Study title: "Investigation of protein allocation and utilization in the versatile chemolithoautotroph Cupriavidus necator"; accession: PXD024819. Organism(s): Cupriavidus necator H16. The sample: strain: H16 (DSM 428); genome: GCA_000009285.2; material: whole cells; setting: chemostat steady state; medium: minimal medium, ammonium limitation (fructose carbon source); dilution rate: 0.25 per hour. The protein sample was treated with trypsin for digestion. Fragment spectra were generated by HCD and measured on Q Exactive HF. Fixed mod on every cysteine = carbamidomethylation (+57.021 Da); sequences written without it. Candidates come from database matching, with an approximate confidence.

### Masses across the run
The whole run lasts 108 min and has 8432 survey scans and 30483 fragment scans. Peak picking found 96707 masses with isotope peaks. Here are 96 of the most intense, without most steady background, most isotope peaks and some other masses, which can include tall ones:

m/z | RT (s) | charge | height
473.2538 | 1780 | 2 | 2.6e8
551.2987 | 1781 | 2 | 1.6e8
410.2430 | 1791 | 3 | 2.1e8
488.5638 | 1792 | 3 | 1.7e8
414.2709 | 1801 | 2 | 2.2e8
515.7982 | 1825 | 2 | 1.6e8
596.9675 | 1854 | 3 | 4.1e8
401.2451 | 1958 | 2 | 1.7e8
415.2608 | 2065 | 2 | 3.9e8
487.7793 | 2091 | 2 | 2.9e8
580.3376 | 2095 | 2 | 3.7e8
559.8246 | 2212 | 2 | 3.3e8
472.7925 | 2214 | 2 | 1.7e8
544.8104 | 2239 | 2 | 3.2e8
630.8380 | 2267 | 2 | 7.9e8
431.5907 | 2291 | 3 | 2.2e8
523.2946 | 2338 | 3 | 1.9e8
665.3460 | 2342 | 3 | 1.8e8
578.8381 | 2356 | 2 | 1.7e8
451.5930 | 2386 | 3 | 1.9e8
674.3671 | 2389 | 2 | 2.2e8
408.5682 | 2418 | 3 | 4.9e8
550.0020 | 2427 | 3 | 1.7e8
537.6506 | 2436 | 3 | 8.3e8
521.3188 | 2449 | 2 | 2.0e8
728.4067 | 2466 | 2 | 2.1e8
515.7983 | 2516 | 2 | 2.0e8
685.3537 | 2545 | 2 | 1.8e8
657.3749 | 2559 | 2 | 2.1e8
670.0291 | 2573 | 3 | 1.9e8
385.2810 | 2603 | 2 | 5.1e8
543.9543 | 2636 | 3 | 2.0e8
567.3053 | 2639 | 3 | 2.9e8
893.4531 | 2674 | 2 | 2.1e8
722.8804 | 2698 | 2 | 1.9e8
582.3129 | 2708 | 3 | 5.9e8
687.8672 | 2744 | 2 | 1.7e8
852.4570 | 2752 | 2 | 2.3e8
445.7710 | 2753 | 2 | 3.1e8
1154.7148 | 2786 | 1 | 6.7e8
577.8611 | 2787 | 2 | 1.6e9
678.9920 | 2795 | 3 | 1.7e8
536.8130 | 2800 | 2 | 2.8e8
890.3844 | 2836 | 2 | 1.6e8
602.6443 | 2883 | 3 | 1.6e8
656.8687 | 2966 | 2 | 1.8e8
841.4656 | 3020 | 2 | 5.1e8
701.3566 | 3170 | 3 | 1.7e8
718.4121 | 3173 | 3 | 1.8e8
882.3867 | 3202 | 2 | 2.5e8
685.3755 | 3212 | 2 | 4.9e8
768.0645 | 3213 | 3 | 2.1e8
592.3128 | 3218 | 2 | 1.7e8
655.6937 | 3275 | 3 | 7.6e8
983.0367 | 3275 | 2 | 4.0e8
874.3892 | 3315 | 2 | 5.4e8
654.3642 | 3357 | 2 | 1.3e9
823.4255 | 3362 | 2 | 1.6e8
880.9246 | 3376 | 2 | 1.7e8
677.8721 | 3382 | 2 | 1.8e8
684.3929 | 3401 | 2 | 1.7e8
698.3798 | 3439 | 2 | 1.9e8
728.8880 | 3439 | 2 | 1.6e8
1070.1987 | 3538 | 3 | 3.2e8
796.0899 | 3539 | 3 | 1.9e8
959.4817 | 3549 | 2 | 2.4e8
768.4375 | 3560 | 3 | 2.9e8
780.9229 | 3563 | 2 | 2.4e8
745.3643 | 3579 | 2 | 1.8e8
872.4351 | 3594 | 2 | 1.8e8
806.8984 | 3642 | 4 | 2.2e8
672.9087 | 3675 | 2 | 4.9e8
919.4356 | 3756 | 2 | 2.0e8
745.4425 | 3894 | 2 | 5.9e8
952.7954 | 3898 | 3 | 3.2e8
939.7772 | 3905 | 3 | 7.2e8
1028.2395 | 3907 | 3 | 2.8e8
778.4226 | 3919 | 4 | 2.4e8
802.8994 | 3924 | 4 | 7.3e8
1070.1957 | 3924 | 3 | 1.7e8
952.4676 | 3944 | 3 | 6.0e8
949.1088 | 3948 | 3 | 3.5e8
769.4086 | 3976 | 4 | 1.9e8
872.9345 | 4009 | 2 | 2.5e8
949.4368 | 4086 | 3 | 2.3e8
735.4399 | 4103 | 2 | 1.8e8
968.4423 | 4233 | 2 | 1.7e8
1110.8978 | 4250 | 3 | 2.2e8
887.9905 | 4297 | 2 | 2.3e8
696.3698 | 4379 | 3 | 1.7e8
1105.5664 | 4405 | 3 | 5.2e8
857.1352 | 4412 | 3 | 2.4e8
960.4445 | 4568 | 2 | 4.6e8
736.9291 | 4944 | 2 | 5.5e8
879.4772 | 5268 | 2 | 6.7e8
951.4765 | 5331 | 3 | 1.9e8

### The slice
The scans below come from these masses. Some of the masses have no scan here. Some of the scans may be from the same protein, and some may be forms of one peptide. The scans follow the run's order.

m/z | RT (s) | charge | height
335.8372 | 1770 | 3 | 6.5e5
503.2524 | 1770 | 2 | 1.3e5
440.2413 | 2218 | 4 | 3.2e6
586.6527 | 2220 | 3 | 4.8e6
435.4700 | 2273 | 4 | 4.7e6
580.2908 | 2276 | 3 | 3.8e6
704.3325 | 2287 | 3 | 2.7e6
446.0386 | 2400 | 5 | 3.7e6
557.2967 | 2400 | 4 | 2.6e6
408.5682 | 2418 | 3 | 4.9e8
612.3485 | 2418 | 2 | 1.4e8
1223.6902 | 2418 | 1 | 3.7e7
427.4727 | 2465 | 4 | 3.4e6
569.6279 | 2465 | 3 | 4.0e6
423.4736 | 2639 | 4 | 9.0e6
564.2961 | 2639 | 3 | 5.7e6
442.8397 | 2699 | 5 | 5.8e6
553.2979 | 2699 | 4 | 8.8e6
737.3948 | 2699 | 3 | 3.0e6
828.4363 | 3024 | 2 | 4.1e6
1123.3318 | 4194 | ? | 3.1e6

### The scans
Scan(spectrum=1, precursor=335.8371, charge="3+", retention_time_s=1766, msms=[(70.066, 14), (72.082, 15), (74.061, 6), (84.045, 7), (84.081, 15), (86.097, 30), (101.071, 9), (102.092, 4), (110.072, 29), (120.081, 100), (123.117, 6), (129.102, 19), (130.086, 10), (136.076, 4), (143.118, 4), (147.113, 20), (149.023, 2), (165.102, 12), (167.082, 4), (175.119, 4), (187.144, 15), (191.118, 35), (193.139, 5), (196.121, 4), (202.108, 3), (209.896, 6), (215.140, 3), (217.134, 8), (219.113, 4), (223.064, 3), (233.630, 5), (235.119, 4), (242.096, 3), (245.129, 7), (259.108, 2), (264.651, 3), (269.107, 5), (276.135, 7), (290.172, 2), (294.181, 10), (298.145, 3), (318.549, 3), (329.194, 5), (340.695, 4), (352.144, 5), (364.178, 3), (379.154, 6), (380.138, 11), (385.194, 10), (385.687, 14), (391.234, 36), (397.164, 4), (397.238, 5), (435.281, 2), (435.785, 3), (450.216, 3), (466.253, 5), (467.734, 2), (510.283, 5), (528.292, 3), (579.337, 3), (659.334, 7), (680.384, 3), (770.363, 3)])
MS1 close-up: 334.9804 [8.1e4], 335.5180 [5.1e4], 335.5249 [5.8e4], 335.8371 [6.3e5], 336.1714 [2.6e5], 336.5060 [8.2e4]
Proposed sequence: AFQMHPFK
Match confidence: 0.99
Annotation: 120.081 is F immonium, 391.234 is y3, 191.118 is a2, 110.072 is H immonium, 147.113 is y1, 129.102 is y1-18, 84.081 is K-17 immonium, 385.687 is y6-17^2+, 70.066 is P immonium, 294.181 is y2, 130.086 is y1-17, 101.071 is Q immonium, 217.134 is int. PF-28, 84.045 is Q-17 immonium, 659.334 is y5, 276.135 is int. FQ, 245.129 is int. PF, 74.061 is y1^2+, 269.107 is int. MH, 510.283 is y4-18, 219.113 is b2, 397.164 is int. QMH, 235.119 is int. HP, 196.121 is y3^2+, 264.651 is y4^2+, 770.363 is y6-17, 528.292 is y4, 467.734 is y7^2+

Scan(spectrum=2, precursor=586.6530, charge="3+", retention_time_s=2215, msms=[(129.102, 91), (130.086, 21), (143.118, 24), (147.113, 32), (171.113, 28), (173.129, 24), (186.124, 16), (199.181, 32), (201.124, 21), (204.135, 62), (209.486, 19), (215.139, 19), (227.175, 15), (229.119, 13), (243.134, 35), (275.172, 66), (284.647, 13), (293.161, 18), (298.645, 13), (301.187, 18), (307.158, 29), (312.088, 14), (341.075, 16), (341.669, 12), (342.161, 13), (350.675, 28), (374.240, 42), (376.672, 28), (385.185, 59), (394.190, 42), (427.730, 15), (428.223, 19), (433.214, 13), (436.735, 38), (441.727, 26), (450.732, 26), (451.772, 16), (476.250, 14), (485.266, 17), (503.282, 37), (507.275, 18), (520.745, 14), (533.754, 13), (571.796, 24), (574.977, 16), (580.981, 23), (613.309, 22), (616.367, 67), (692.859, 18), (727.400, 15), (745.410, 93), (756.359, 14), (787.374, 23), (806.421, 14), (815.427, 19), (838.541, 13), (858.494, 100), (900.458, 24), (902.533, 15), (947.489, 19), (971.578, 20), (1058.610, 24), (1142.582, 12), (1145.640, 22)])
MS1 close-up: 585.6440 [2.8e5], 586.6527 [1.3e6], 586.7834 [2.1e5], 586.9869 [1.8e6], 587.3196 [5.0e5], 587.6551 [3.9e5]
Proposed sequence: KEAFHSSILELEVAGK
Match confidence: 0.99
Annotation: 858.494 is y8, 745.410 is y7, 129.102 is y1-18, 616.367 is y6, 275.172 is y3, 204.135 is y2, 385.185 is b7-18^2+, 374.240 is y4, 394.190 is b7^2+, 503.282 is y5, 243.134 is int. LE, 147.113 is y1, 199.181 is int. IL-28, 307.158 is b5^2+, 350.675 is b6^2+, 171.113 is int. VA, 441.727 is b8-18^2+, 450.732 is b8^2+, 173.129 is int. SI-28, 900.458 is b8, 571.796 is b10^2+, 143.118 is int. VA-28, 1058.610 is y10, 787.374 is b7, 580.981 is parent-17^3+, 613.309 is b5, 1145.640 is y11, 130.086 is y1-17, 201.124 is int. SI, 971.578 is y9, 215.139 is int. LE-28, 815.427 is y15^2+, 692.859 is b12^2+, 507.275 is b9^2+, 301.187 is a3, 186.124 is y2-18, 727.400 is y7-18, 227.175 is int. IL, 476.250 is b4, 806.421 is b15^2+, 342.161 is b6-17^2+, 229.119 is int. EV, 298.645 is b5-17^2+, 341.669 is b6-18^2+, 1142.582 is b10

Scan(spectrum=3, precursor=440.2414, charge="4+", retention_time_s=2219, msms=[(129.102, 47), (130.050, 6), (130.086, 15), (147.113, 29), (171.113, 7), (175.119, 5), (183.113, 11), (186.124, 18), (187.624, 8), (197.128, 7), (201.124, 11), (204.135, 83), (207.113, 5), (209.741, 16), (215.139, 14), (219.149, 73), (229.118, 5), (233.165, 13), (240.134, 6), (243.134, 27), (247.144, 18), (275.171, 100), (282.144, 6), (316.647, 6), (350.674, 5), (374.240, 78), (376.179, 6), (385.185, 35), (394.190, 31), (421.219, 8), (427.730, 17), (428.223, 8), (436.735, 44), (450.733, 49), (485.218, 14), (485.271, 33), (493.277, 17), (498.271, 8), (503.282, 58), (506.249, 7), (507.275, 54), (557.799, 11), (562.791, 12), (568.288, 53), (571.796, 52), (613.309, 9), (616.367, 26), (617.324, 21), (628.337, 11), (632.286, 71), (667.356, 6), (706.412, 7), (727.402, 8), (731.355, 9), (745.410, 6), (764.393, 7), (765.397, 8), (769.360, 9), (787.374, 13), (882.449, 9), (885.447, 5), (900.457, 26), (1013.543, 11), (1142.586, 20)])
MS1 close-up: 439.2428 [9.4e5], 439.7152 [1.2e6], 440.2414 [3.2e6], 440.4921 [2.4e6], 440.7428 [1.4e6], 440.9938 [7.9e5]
The same neutral mass as scan 2, in a different charge state and at about the same time. Shared peaks include scan 2's b10^2+, y1, y2, y3, y4, y5, y6 and y7.
Proposed sequence: KEAFHSSILELEVAGK
Match confidence: 0.99
Annotation: 275.171 is y3, 204.135 is y2, 374.240 is y4, 503.282 is y5, 507.275 is b9^2+, 571.796 is b10^2+, 450.733 is b8^2+, 129.102 is y1-18, 385.185 is b7-18^2+, 485.271 is y5-18, 394.190 is b7^2+, 147.113 is y1, 243.134 is int. LE, 616.367 is y6, 900.457 is b8, 1142.586 is b10, 186.124 is y2-18, 130.086 is y1-17, 215.139 is int. LE-28, 485.218 is int. EAFH, 787.374 is b7, 562.791 is b10-18^2+, 1013.543 is b9, 183.113 is int. SI-18, 201.124 is int. SI, 628.337 is b11^2+, 769.360 is b7-18, 882.449 is b8-18, 613.309 is b5, 727.402 is y7-18, 187.624 is y4^2+, 498.271 is b9-18^2+, 171.113 is int. VA, 745.410 is y7, 240.134 is b2-18, 350.674 is b6^2+, 229.118 is int. EV

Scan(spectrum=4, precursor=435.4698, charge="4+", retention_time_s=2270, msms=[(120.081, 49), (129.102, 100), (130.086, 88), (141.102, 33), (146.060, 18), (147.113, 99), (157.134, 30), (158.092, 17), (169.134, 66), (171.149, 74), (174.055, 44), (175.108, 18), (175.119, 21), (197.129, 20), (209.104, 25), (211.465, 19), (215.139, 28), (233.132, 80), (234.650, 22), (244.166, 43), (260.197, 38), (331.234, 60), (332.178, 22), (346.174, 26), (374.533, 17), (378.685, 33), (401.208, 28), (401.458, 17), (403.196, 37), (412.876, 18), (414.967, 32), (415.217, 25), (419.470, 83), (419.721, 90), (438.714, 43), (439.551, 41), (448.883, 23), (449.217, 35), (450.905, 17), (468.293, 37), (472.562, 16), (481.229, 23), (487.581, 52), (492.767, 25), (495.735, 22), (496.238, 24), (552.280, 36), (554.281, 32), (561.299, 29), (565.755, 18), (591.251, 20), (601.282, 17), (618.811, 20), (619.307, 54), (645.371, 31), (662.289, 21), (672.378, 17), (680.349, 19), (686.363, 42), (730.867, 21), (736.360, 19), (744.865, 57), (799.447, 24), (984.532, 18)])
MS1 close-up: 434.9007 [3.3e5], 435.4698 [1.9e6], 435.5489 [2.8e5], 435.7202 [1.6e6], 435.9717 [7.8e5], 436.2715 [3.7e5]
Proposed sequence: M(ox)IELDHNALW(diox)HALK
Match confidence: 0.90
Annotation: 129.102 is y1-18, 147.113 is y1, 419.721 is parent-64^4+ isotope, 130.086 is y1-17, 419.470 is parent-64^4+, 233.132 is a2, 331.234 is y3, 686.363 is y5, 260.197 is y2, 468.293 is y4, 403.196 is int. ALW(diox), 554.281 is b5-64, 561.299 is y9^2+, 492.767 is y8^2+, 799.447 is y6, 234.650 is y4^2+, 730.867 is y12-18^2+, 618.811 is y10^2+, 197.129 is b2-64, 412.876 is y10^3+, 984.532 is y8, 374.533 is y9^3+

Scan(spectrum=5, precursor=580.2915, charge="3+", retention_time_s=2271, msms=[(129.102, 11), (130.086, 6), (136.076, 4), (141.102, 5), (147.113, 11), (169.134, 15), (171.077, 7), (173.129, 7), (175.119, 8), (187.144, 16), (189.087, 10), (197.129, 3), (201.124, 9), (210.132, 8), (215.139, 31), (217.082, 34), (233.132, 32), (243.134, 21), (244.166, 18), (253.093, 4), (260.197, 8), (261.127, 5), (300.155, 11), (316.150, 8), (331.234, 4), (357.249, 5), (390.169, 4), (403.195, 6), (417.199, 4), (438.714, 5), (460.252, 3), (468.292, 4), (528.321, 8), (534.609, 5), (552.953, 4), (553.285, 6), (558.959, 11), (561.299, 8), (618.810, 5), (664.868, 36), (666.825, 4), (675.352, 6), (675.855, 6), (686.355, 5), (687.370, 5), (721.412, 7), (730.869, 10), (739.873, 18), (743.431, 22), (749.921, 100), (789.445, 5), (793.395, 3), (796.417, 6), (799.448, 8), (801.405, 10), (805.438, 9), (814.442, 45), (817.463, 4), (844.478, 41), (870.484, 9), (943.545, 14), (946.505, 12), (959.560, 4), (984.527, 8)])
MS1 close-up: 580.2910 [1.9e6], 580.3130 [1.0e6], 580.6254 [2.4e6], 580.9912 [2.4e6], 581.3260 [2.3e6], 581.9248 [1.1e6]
Same neutral mass as scan 4, at another charge and at about the same time. Shared peaks include that scan's y1, y2, y3, y4, y6, y8, y9^2+ and y10^2+.
Proposed sequence: M(ox)IELDHNALW(diox)HALK
Match confidence: 0.90
Annotation: 233.132 is a2, 739.873 is y12^2+, 558.959 is parent-64^3+, 147.113 is y1, 129.102 is y1-18, 730.869 is y12-18^2+, 870.484 is y7, 799.448 is y6, 561.299 is y9^2+, 260.197 is y2, 984.527 is y8, 403.195 is int. ALW(diox), 675.855 is y11^2+ isotope, 796.417 is y13^2+, 675.352 is y11^2+, 130.086 is y1-17, 261.127 is b2, 618.810 is y10^2+, 468.292 is y4, 390.169 is b3, 331.234 is y3, 197.129 is b2-64

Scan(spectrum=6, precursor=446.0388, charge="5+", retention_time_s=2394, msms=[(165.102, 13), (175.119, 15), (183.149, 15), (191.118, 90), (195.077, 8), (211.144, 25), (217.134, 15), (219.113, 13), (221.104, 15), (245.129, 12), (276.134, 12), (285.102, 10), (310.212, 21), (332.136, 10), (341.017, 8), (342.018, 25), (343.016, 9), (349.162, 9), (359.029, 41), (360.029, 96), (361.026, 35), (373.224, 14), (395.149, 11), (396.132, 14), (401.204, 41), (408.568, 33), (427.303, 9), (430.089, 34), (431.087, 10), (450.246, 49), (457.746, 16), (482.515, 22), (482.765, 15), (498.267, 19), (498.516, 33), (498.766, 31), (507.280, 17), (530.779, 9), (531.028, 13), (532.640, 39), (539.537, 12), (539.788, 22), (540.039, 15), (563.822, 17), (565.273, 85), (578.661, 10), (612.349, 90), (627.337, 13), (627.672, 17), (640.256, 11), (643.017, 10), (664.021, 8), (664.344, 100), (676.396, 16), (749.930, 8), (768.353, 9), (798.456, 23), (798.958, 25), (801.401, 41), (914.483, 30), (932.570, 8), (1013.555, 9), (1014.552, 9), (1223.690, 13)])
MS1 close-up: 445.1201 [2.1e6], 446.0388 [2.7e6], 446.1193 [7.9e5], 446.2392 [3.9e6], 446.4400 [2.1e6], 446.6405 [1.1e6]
Proposed sequence: AFQM(ox)HPFKPLVLHVDFQR
Match confidence: 0.99
Annotation: 664.344 is y5, 191.118 is a2, 612.349 is y10^2+, 565.273 is y4, 450.246 is y3, 401.204 is y6^2+, 801.401 is y6, 532.640 is y13^3+, 408.568 is y10^3+, 498.766 is y8-17^2+, 914.483 is y7, 798.958 is y13^2+ isotope, 211.144 is int. PL, 798.456 is y13^2+, 310.212 is int. PLV, 627.672 is y15^3+ isotope, 563.822 is y9^2+, 507.280 is y8^2+, 676.396 is y11^2+, 457.746 is y7^2+, 175.119 is y1, 217.134 is int. PF-28, 183.149 is int. PL-28, 373.224 is int. PFK, 1223.690 is y10, 219.113 is b2, 627.337 is y15^3+, 276.134 is int. FQ, 245.129 is int. PF, 285.102 is int. M(ox)H, 1014.552 is y8 isotope, 1013.555 is y8, 749.930 is y12^2+

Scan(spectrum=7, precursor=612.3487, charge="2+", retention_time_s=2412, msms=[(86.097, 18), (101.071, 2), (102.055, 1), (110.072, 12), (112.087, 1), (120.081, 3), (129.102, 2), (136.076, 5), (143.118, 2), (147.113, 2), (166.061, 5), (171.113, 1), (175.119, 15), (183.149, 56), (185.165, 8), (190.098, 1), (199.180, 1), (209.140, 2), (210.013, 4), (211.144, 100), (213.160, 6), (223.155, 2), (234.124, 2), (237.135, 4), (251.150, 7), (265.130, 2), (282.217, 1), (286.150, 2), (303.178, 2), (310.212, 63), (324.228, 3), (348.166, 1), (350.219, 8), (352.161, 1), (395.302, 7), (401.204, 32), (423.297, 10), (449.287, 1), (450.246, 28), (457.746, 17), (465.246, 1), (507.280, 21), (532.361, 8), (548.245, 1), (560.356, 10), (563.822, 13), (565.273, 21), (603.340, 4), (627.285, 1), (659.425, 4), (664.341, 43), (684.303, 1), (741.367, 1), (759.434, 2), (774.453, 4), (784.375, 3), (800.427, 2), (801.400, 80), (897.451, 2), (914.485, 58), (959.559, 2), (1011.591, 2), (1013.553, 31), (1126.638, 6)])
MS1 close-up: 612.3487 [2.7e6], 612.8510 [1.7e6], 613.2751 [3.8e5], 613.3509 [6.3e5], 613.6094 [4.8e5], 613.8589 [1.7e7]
Against scan 6, the neutral mass is about 1002.47 Da lighter. The peaks in common include scan 6's y5, y6, y6^2+, y7, y7^2+, y8, y8^2+ and y9^2+.
Proposed sequence: PLVLHVDFQR
Match confidence: 0.99
Annotation: 211.144 is b2, 801.400 is y6, 310.212 is b3, 914.485 is y7, 183.149 is a2, 664.341 is y5, 401.204 is y6^2+, 1013.553 is y8, 450.246 is y3, 507.280 is y8^2+, 565.273 is y4, 86.097 is L/I immonium, 457.746 is y7^2+, 175.119 is y1, 563.822 is y9^2+, 110.072 is H immonium, 560.356 is b5, 423.297 is b4, 185.165 is int. LV-28, 350.219 is int. VLH, 532.361 is a5, 395.302 is a4, 251.150 is int. LH, 213.160 is int. LV, 1126.638 is y9, 659.425 is b6, 774.453 is b7, 237.135 is int. HV, 603.340 is parent-18^2+, 120.081 is F immonium, 784.375 is y6-17, 209.140 is int. HV-28, 303.178 is y2, 223.155 is int. LH-28, 101.071 is Q immonium, 897.451 is y7-17, 286.150 is y2-17, 548.245 is y4-17, 352.161 is int. HVD, 112.087 is R-17 immonium, 282.217 is a3, 449.287 is int. VLHV, 465.246 is int. LHVD

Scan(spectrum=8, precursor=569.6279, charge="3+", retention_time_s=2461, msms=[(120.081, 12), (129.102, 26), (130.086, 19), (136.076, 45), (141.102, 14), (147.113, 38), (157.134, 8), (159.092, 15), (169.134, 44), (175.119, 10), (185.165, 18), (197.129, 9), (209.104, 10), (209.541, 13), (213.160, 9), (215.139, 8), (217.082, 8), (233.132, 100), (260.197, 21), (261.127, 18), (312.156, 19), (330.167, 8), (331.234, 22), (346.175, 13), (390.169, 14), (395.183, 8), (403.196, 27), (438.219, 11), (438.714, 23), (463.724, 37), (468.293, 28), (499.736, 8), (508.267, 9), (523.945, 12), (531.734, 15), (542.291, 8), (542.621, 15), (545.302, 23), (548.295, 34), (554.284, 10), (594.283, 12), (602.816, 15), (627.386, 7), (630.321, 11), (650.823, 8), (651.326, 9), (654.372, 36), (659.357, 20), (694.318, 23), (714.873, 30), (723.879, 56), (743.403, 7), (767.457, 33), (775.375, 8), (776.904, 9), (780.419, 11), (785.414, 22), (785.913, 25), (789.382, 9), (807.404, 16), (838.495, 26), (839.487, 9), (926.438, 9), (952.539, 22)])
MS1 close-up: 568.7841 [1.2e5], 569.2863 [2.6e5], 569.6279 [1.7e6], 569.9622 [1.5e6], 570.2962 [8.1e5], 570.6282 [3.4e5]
Relative to scan 4, this peptide measures about 31.99 Da lighter. The peaks in common include that scan's y1, y2, y3 and y4. Shifted by that mass, divided by the ion's charge: that scan's y5 to 654.372, y6 to 767.457, y8 to 952.539, y9^2+ to 545.302, y10^2+ to 602.816.
Proposed sequence: M(ox)IELDHNALWHALK
Match confidence: 0.99
Annotation: 233.132 is a2, 723.879 is y12^2+, 147.113 is y1, 654.372 is y5, 548.295 is parent-64^3+, 767.457 is y6, 714.873 is y12-18^2+, 468.293 is y4, 129.102 is y1-18, 838.495 is y7, 545.302 is y9^2+, 952.539 is y8, 331.234 is y3, 260.197 is y2, 659.357 is y11^2+, 130.086 is y1-17, 261.127 is b2, 602.816 is y10^2+, 159.092 is W immonium, 390.169 is b3, 780.419 is y13^2+, 209.104 is int. HA, 554.284 is b5-64, 197.129 is b2-64, 508.267 is int. ALWH, 395.183 is int. WHA

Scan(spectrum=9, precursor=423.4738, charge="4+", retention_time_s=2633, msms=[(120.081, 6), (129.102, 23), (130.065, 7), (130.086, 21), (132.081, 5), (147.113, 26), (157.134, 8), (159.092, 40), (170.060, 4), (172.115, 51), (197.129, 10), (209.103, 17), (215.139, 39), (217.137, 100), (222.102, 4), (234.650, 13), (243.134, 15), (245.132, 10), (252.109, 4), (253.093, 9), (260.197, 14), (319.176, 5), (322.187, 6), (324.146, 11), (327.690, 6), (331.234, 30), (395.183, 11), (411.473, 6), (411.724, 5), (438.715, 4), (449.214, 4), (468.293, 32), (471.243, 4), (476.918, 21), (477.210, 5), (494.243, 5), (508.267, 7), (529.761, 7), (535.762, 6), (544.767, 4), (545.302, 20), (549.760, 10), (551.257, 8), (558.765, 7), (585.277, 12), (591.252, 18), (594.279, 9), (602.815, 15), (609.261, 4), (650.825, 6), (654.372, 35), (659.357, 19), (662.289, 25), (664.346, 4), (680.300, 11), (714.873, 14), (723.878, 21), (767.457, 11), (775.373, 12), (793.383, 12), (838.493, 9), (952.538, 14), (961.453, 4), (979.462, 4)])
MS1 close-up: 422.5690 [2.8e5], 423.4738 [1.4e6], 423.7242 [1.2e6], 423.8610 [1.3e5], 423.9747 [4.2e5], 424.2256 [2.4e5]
Against scan 8, the neutral mass is about 16.00 Da lighter. Recurring here: scan 8's y5, y6, y7, y8, y9^2+, y10^2+, y11^2+ and y12^2+. Shifted by that mass: scan 8's b2 to 245.132.
Proposed sequence: MIELDHNALWHALK
Match confidence: 0.99
Annotation: 217.137 is a2, 159.092 is W immonium, 215.139 is int. IE-28, 654.372 is y5, 468.293 is y4, 331.234 is y3, 147.113 is y1, 129.102 is y1-18, 130.086 is y1-17, 723.878 is y12^2+, 545.302 is y9^2+, 659.357 is y11^2+, 209.103 is int. HA, 243.134 is int. IE, 602.815 is y10^2+, 714.873 is y12-18^2+, 260.197 is y2, 952.538 is y8, 234.650 is y4^2+, 767.457 is y6, 324.146 is int. WH, 395.183 is int. WHA, 245.132 is b2, 838.493 is y7, 253.093 is int. DH, 508.267 is int. ALWH, 322.187 is int. HAL, 327.690 is y5^2+, 319.176 is y5-17^2+, 471.243 is int. IELD, 252.109 is int. HN

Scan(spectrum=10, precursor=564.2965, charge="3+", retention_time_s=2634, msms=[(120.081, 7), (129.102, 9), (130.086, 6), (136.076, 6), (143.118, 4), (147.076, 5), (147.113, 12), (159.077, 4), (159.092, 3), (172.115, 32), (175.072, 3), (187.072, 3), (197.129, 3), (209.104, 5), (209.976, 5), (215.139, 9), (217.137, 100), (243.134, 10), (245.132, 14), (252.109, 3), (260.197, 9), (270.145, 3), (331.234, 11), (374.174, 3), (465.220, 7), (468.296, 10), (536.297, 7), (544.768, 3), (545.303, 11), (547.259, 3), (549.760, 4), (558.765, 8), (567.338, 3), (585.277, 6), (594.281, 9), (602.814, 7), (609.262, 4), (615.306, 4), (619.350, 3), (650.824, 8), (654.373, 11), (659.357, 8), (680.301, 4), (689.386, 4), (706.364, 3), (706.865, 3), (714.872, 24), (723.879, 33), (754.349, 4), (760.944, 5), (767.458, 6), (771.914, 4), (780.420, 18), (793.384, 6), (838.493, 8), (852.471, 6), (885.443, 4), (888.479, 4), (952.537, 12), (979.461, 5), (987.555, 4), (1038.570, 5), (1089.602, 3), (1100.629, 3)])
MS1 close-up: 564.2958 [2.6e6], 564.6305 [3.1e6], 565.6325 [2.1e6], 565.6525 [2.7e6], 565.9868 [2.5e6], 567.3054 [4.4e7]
The same neutral mass as scan 9, in a different charge state and at about the same time. The peaks in common include that scan's y5, y6, y7, y8, y9^2+, y10^2+, y11^2+ and y12^2+.
Proposed sequence: MIELDHNALWHALK
Match confidence: 0.99
Annotation: 217.137 is a2, 723.879 is y12^2+, 714.872 is y12-18^2+, 780.420 is y13^2+, 245.132 is b2, 147.113 is y1, 952.537 is y8, 545.303 is y9^2+, 654.373 is y5, 331.234 is y3, 468.296 is y4, 243.134 is int. IE, 129.102 is y1-18, 215.139 is int. IE-28, 260.197 is y2, 659.357 is y11^2+, 838.493 is y7, 602.814 is y10^2+, 130.086 is y1-17, 767.458 is y6, 209.104 is int. HA, 771.914 is y13-17^2+, 1089.602 is y9, 159.092 is W immonium, 252.109 is int. HN, 374.174 is b3

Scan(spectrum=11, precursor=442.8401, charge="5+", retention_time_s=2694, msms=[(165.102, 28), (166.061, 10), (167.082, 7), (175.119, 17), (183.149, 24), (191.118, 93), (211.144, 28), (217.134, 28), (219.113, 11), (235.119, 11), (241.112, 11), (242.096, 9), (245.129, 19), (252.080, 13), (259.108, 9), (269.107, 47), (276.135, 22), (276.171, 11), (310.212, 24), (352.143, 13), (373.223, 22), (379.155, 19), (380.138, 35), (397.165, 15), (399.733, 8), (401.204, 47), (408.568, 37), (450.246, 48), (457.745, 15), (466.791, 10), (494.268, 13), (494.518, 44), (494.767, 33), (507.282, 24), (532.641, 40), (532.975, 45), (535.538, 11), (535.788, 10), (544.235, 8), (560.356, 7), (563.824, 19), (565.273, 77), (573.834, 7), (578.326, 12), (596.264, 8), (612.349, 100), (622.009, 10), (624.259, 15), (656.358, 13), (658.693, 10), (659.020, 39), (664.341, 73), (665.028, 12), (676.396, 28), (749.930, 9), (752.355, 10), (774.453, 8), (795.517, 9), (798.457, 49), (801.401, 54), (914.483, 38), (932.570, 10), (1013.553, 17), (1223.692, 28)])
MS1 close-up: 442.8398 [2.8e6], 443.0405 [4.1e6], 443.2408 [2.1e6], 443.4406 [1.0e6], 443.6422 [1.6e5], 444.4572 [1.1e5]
Against scan 6, the neutral mass is about 15.99 Da lighter. Recurring here: scan 6's y9^2+, y10, y10^2+, y10^3+, y11^2+, y12^2+, y13^2+ and y13^3+. Shifted by that mass, divided by the ion's charge: scan 6's y15^3+ to 622.009.
Proposed sequence: AFQMHPFKPLVLHVDFQR
Match confidence: 0.99
Annotation: 612.349 is y10^2+, 191.118 is a2, 565.273 is y4, 664.341 is y5, 801.401 is y6, 798.457 is y13^2+, 450.246 is y3, 401.204 is y6^2+, 269.107 is int. MH, 532.975 is y13^3+ isotope, 532.641 is y13^3+, 914.483 is y7, 408.568 is y10^3+, 211.144 is int. PL, 217.134 is int. PF-28, 676.396 is y11^2+, 1223.692 is y10, 310.212 is int. PLV, 183.149 is int. PL-28, 507.282 is y8^2+, 276.135 is int. FQ, 373.223 is int. PFK, 563.824 is y9^2+, 245.129 is int. PF, 1013.553 is y8, 175.119 is y1, 397.165 is int. QMH, 457.745 is y7^2+, 578.326 is y14^3+, 235.119 is int. HP, 219.113 is b2, 276.171 is int. FK, 241.112 is int. MH-28, 622.009 is y15^3+, 749.930 is y12^2+, 544.235 is int. FQMH, 560.356 is int. PLVLH

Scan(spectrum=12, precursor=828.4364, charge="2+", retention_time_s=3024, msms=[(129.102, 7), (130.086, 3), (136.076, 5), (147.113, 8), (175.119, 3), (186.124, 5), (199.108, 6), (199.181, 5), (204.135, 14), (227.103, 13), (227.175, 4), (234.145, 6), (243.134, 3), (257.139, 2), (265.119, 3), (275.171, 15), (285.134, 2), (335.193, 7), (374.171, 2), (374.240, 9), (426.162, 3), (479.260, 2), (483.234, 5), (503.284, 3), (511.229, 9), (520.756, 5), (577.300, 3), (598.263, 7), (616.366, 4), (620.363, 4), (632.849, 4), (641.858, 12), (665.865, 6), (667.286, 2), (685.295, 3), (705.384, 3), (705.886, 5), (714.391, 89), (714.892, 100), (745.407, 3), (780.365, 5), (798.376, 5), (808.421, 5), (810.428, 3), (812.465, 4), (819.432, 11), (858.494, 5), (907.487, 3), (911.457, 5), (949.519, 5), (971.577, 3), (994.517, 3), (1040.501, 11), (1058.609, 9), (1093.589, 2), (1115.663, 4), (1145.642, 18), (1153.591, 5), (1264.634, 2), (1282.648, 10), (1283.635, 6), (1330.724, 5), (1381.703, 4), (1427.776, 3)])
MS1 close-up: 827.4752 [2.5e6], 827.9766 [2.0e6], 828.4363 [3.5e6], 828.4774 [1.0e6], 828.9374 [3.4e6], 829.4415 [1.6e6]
Relative to scan 3, this peptide measures about 102.08 Da lighter. Recurring here: scan 3's y1, y2, y3, y4, y5, y6 and y7. Moved by the same mass: that scan's b5 to 511.229 (b4 here), b7 to 685.295 (b6 here), b8 to 798.376 (b7 here), b9 to 911.457 (b8 here), b10 to 1040.501 (b9 here).
Proposed sequence: (+26)-EAFHSSILELEVAGK
Match confidence: 0.80
Also possible: none of these (0.20)
Annotation: 1145.642 is y11, 275.171 is y3, 204.135 is y2, 227.103 is b2, 641.858 is y12^2+, 1040.501 is b9, 819.432 is parent-18^2+, 511.229 is b4, 1058.609 is y10, 374.240 is y4, 147.113 is y1, 129.102 is y1-18, 598.263 is b5, 199.108 is a2, 199.181 is int. IL-28, 520.756 is b9^2+, 1153.591 is b10, 858.494 is y8, 483.234 is a4, 780.365 is b7-18, 798.376 is b7, 911.457 is b8, 186.124 is y2-18, 616.366 is y6, 632.849 is y12-18^2+, 1381.703 is b12, 227.175 is int. IL, 577.300 is b10^2+, 745.407 is y7, 130.086 is y1-17, 503.284 is y5, 971.577 is y9, 685.295 is b6, 243.134 is int. LE, 374.171 is b3, 667.286 is b6-18, 285.134 is int. FH, 257.139 is int. FH-28

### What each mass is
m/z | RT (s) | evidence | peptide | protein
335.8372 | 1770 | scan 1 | AFQMHPFK | rplY
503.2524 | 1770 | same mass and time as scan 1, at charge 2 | AFQMHPFK | rplY
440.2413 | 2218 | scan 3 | KEAFHSSILELEVAGK | rplY
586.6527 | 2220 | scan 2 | KEAFHSSILELEVAGK | rplY
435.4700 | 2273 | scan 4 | M(ox)IELDHNALW(diox)HALK | rplY
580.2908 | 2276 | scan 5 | M(ox)IELDHNALW(diox)HALK | rplY
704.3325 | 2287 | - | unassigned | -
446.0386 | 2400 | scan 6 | AFQM(ox)HPFKPLVLHVDFQR | rplY
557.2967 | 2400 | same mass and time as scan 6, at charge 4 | AFQM(ox)HPFKPLVLHVDFQR | rplY
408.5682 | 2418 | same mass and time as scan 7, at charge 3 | PLVLHVDFQR | rplY
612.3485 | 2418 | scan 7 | PLVLHVDFQR | rplY
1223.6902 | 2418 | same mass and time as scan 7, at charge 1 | PLVLHVDFQR | rplY
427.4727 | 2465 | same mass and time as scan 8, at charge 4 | M(ox)IELDHNALWHALK | rplY
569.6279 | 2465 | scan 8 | M(ox)IELDHNALWHALK | rplY
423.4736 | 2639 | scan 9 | MIELDHNALWHALK | rplY
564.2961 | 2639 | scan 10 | MIELDHNALWHALK | rplY
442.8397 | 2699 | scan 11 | AFQMHPFKPLVLHVDFQR | rplY
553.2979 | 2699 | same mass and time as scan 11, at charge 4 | AFQMHPFKPLVLHVDFQR | rplY
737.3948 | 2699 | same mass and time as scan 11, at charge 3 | AFQMHPFKPLVLHVDFQR | rplY
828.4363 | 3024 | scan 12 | (+26)-EAFHSSILELEVAGK (uncertain) | rplY, if the peptide is right
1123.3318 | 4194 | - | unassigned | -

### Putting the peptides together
- Scans 1, 2, 3, 4, 5, 6, 7, 8, 9, 10 and 11: 5 peptides of Large ribosomal subunit protein bL25 (rplY, Q0KEP9). These scans cover residues 38-67 and 75-92 of its 205 residues. Scan 12 may belong here too.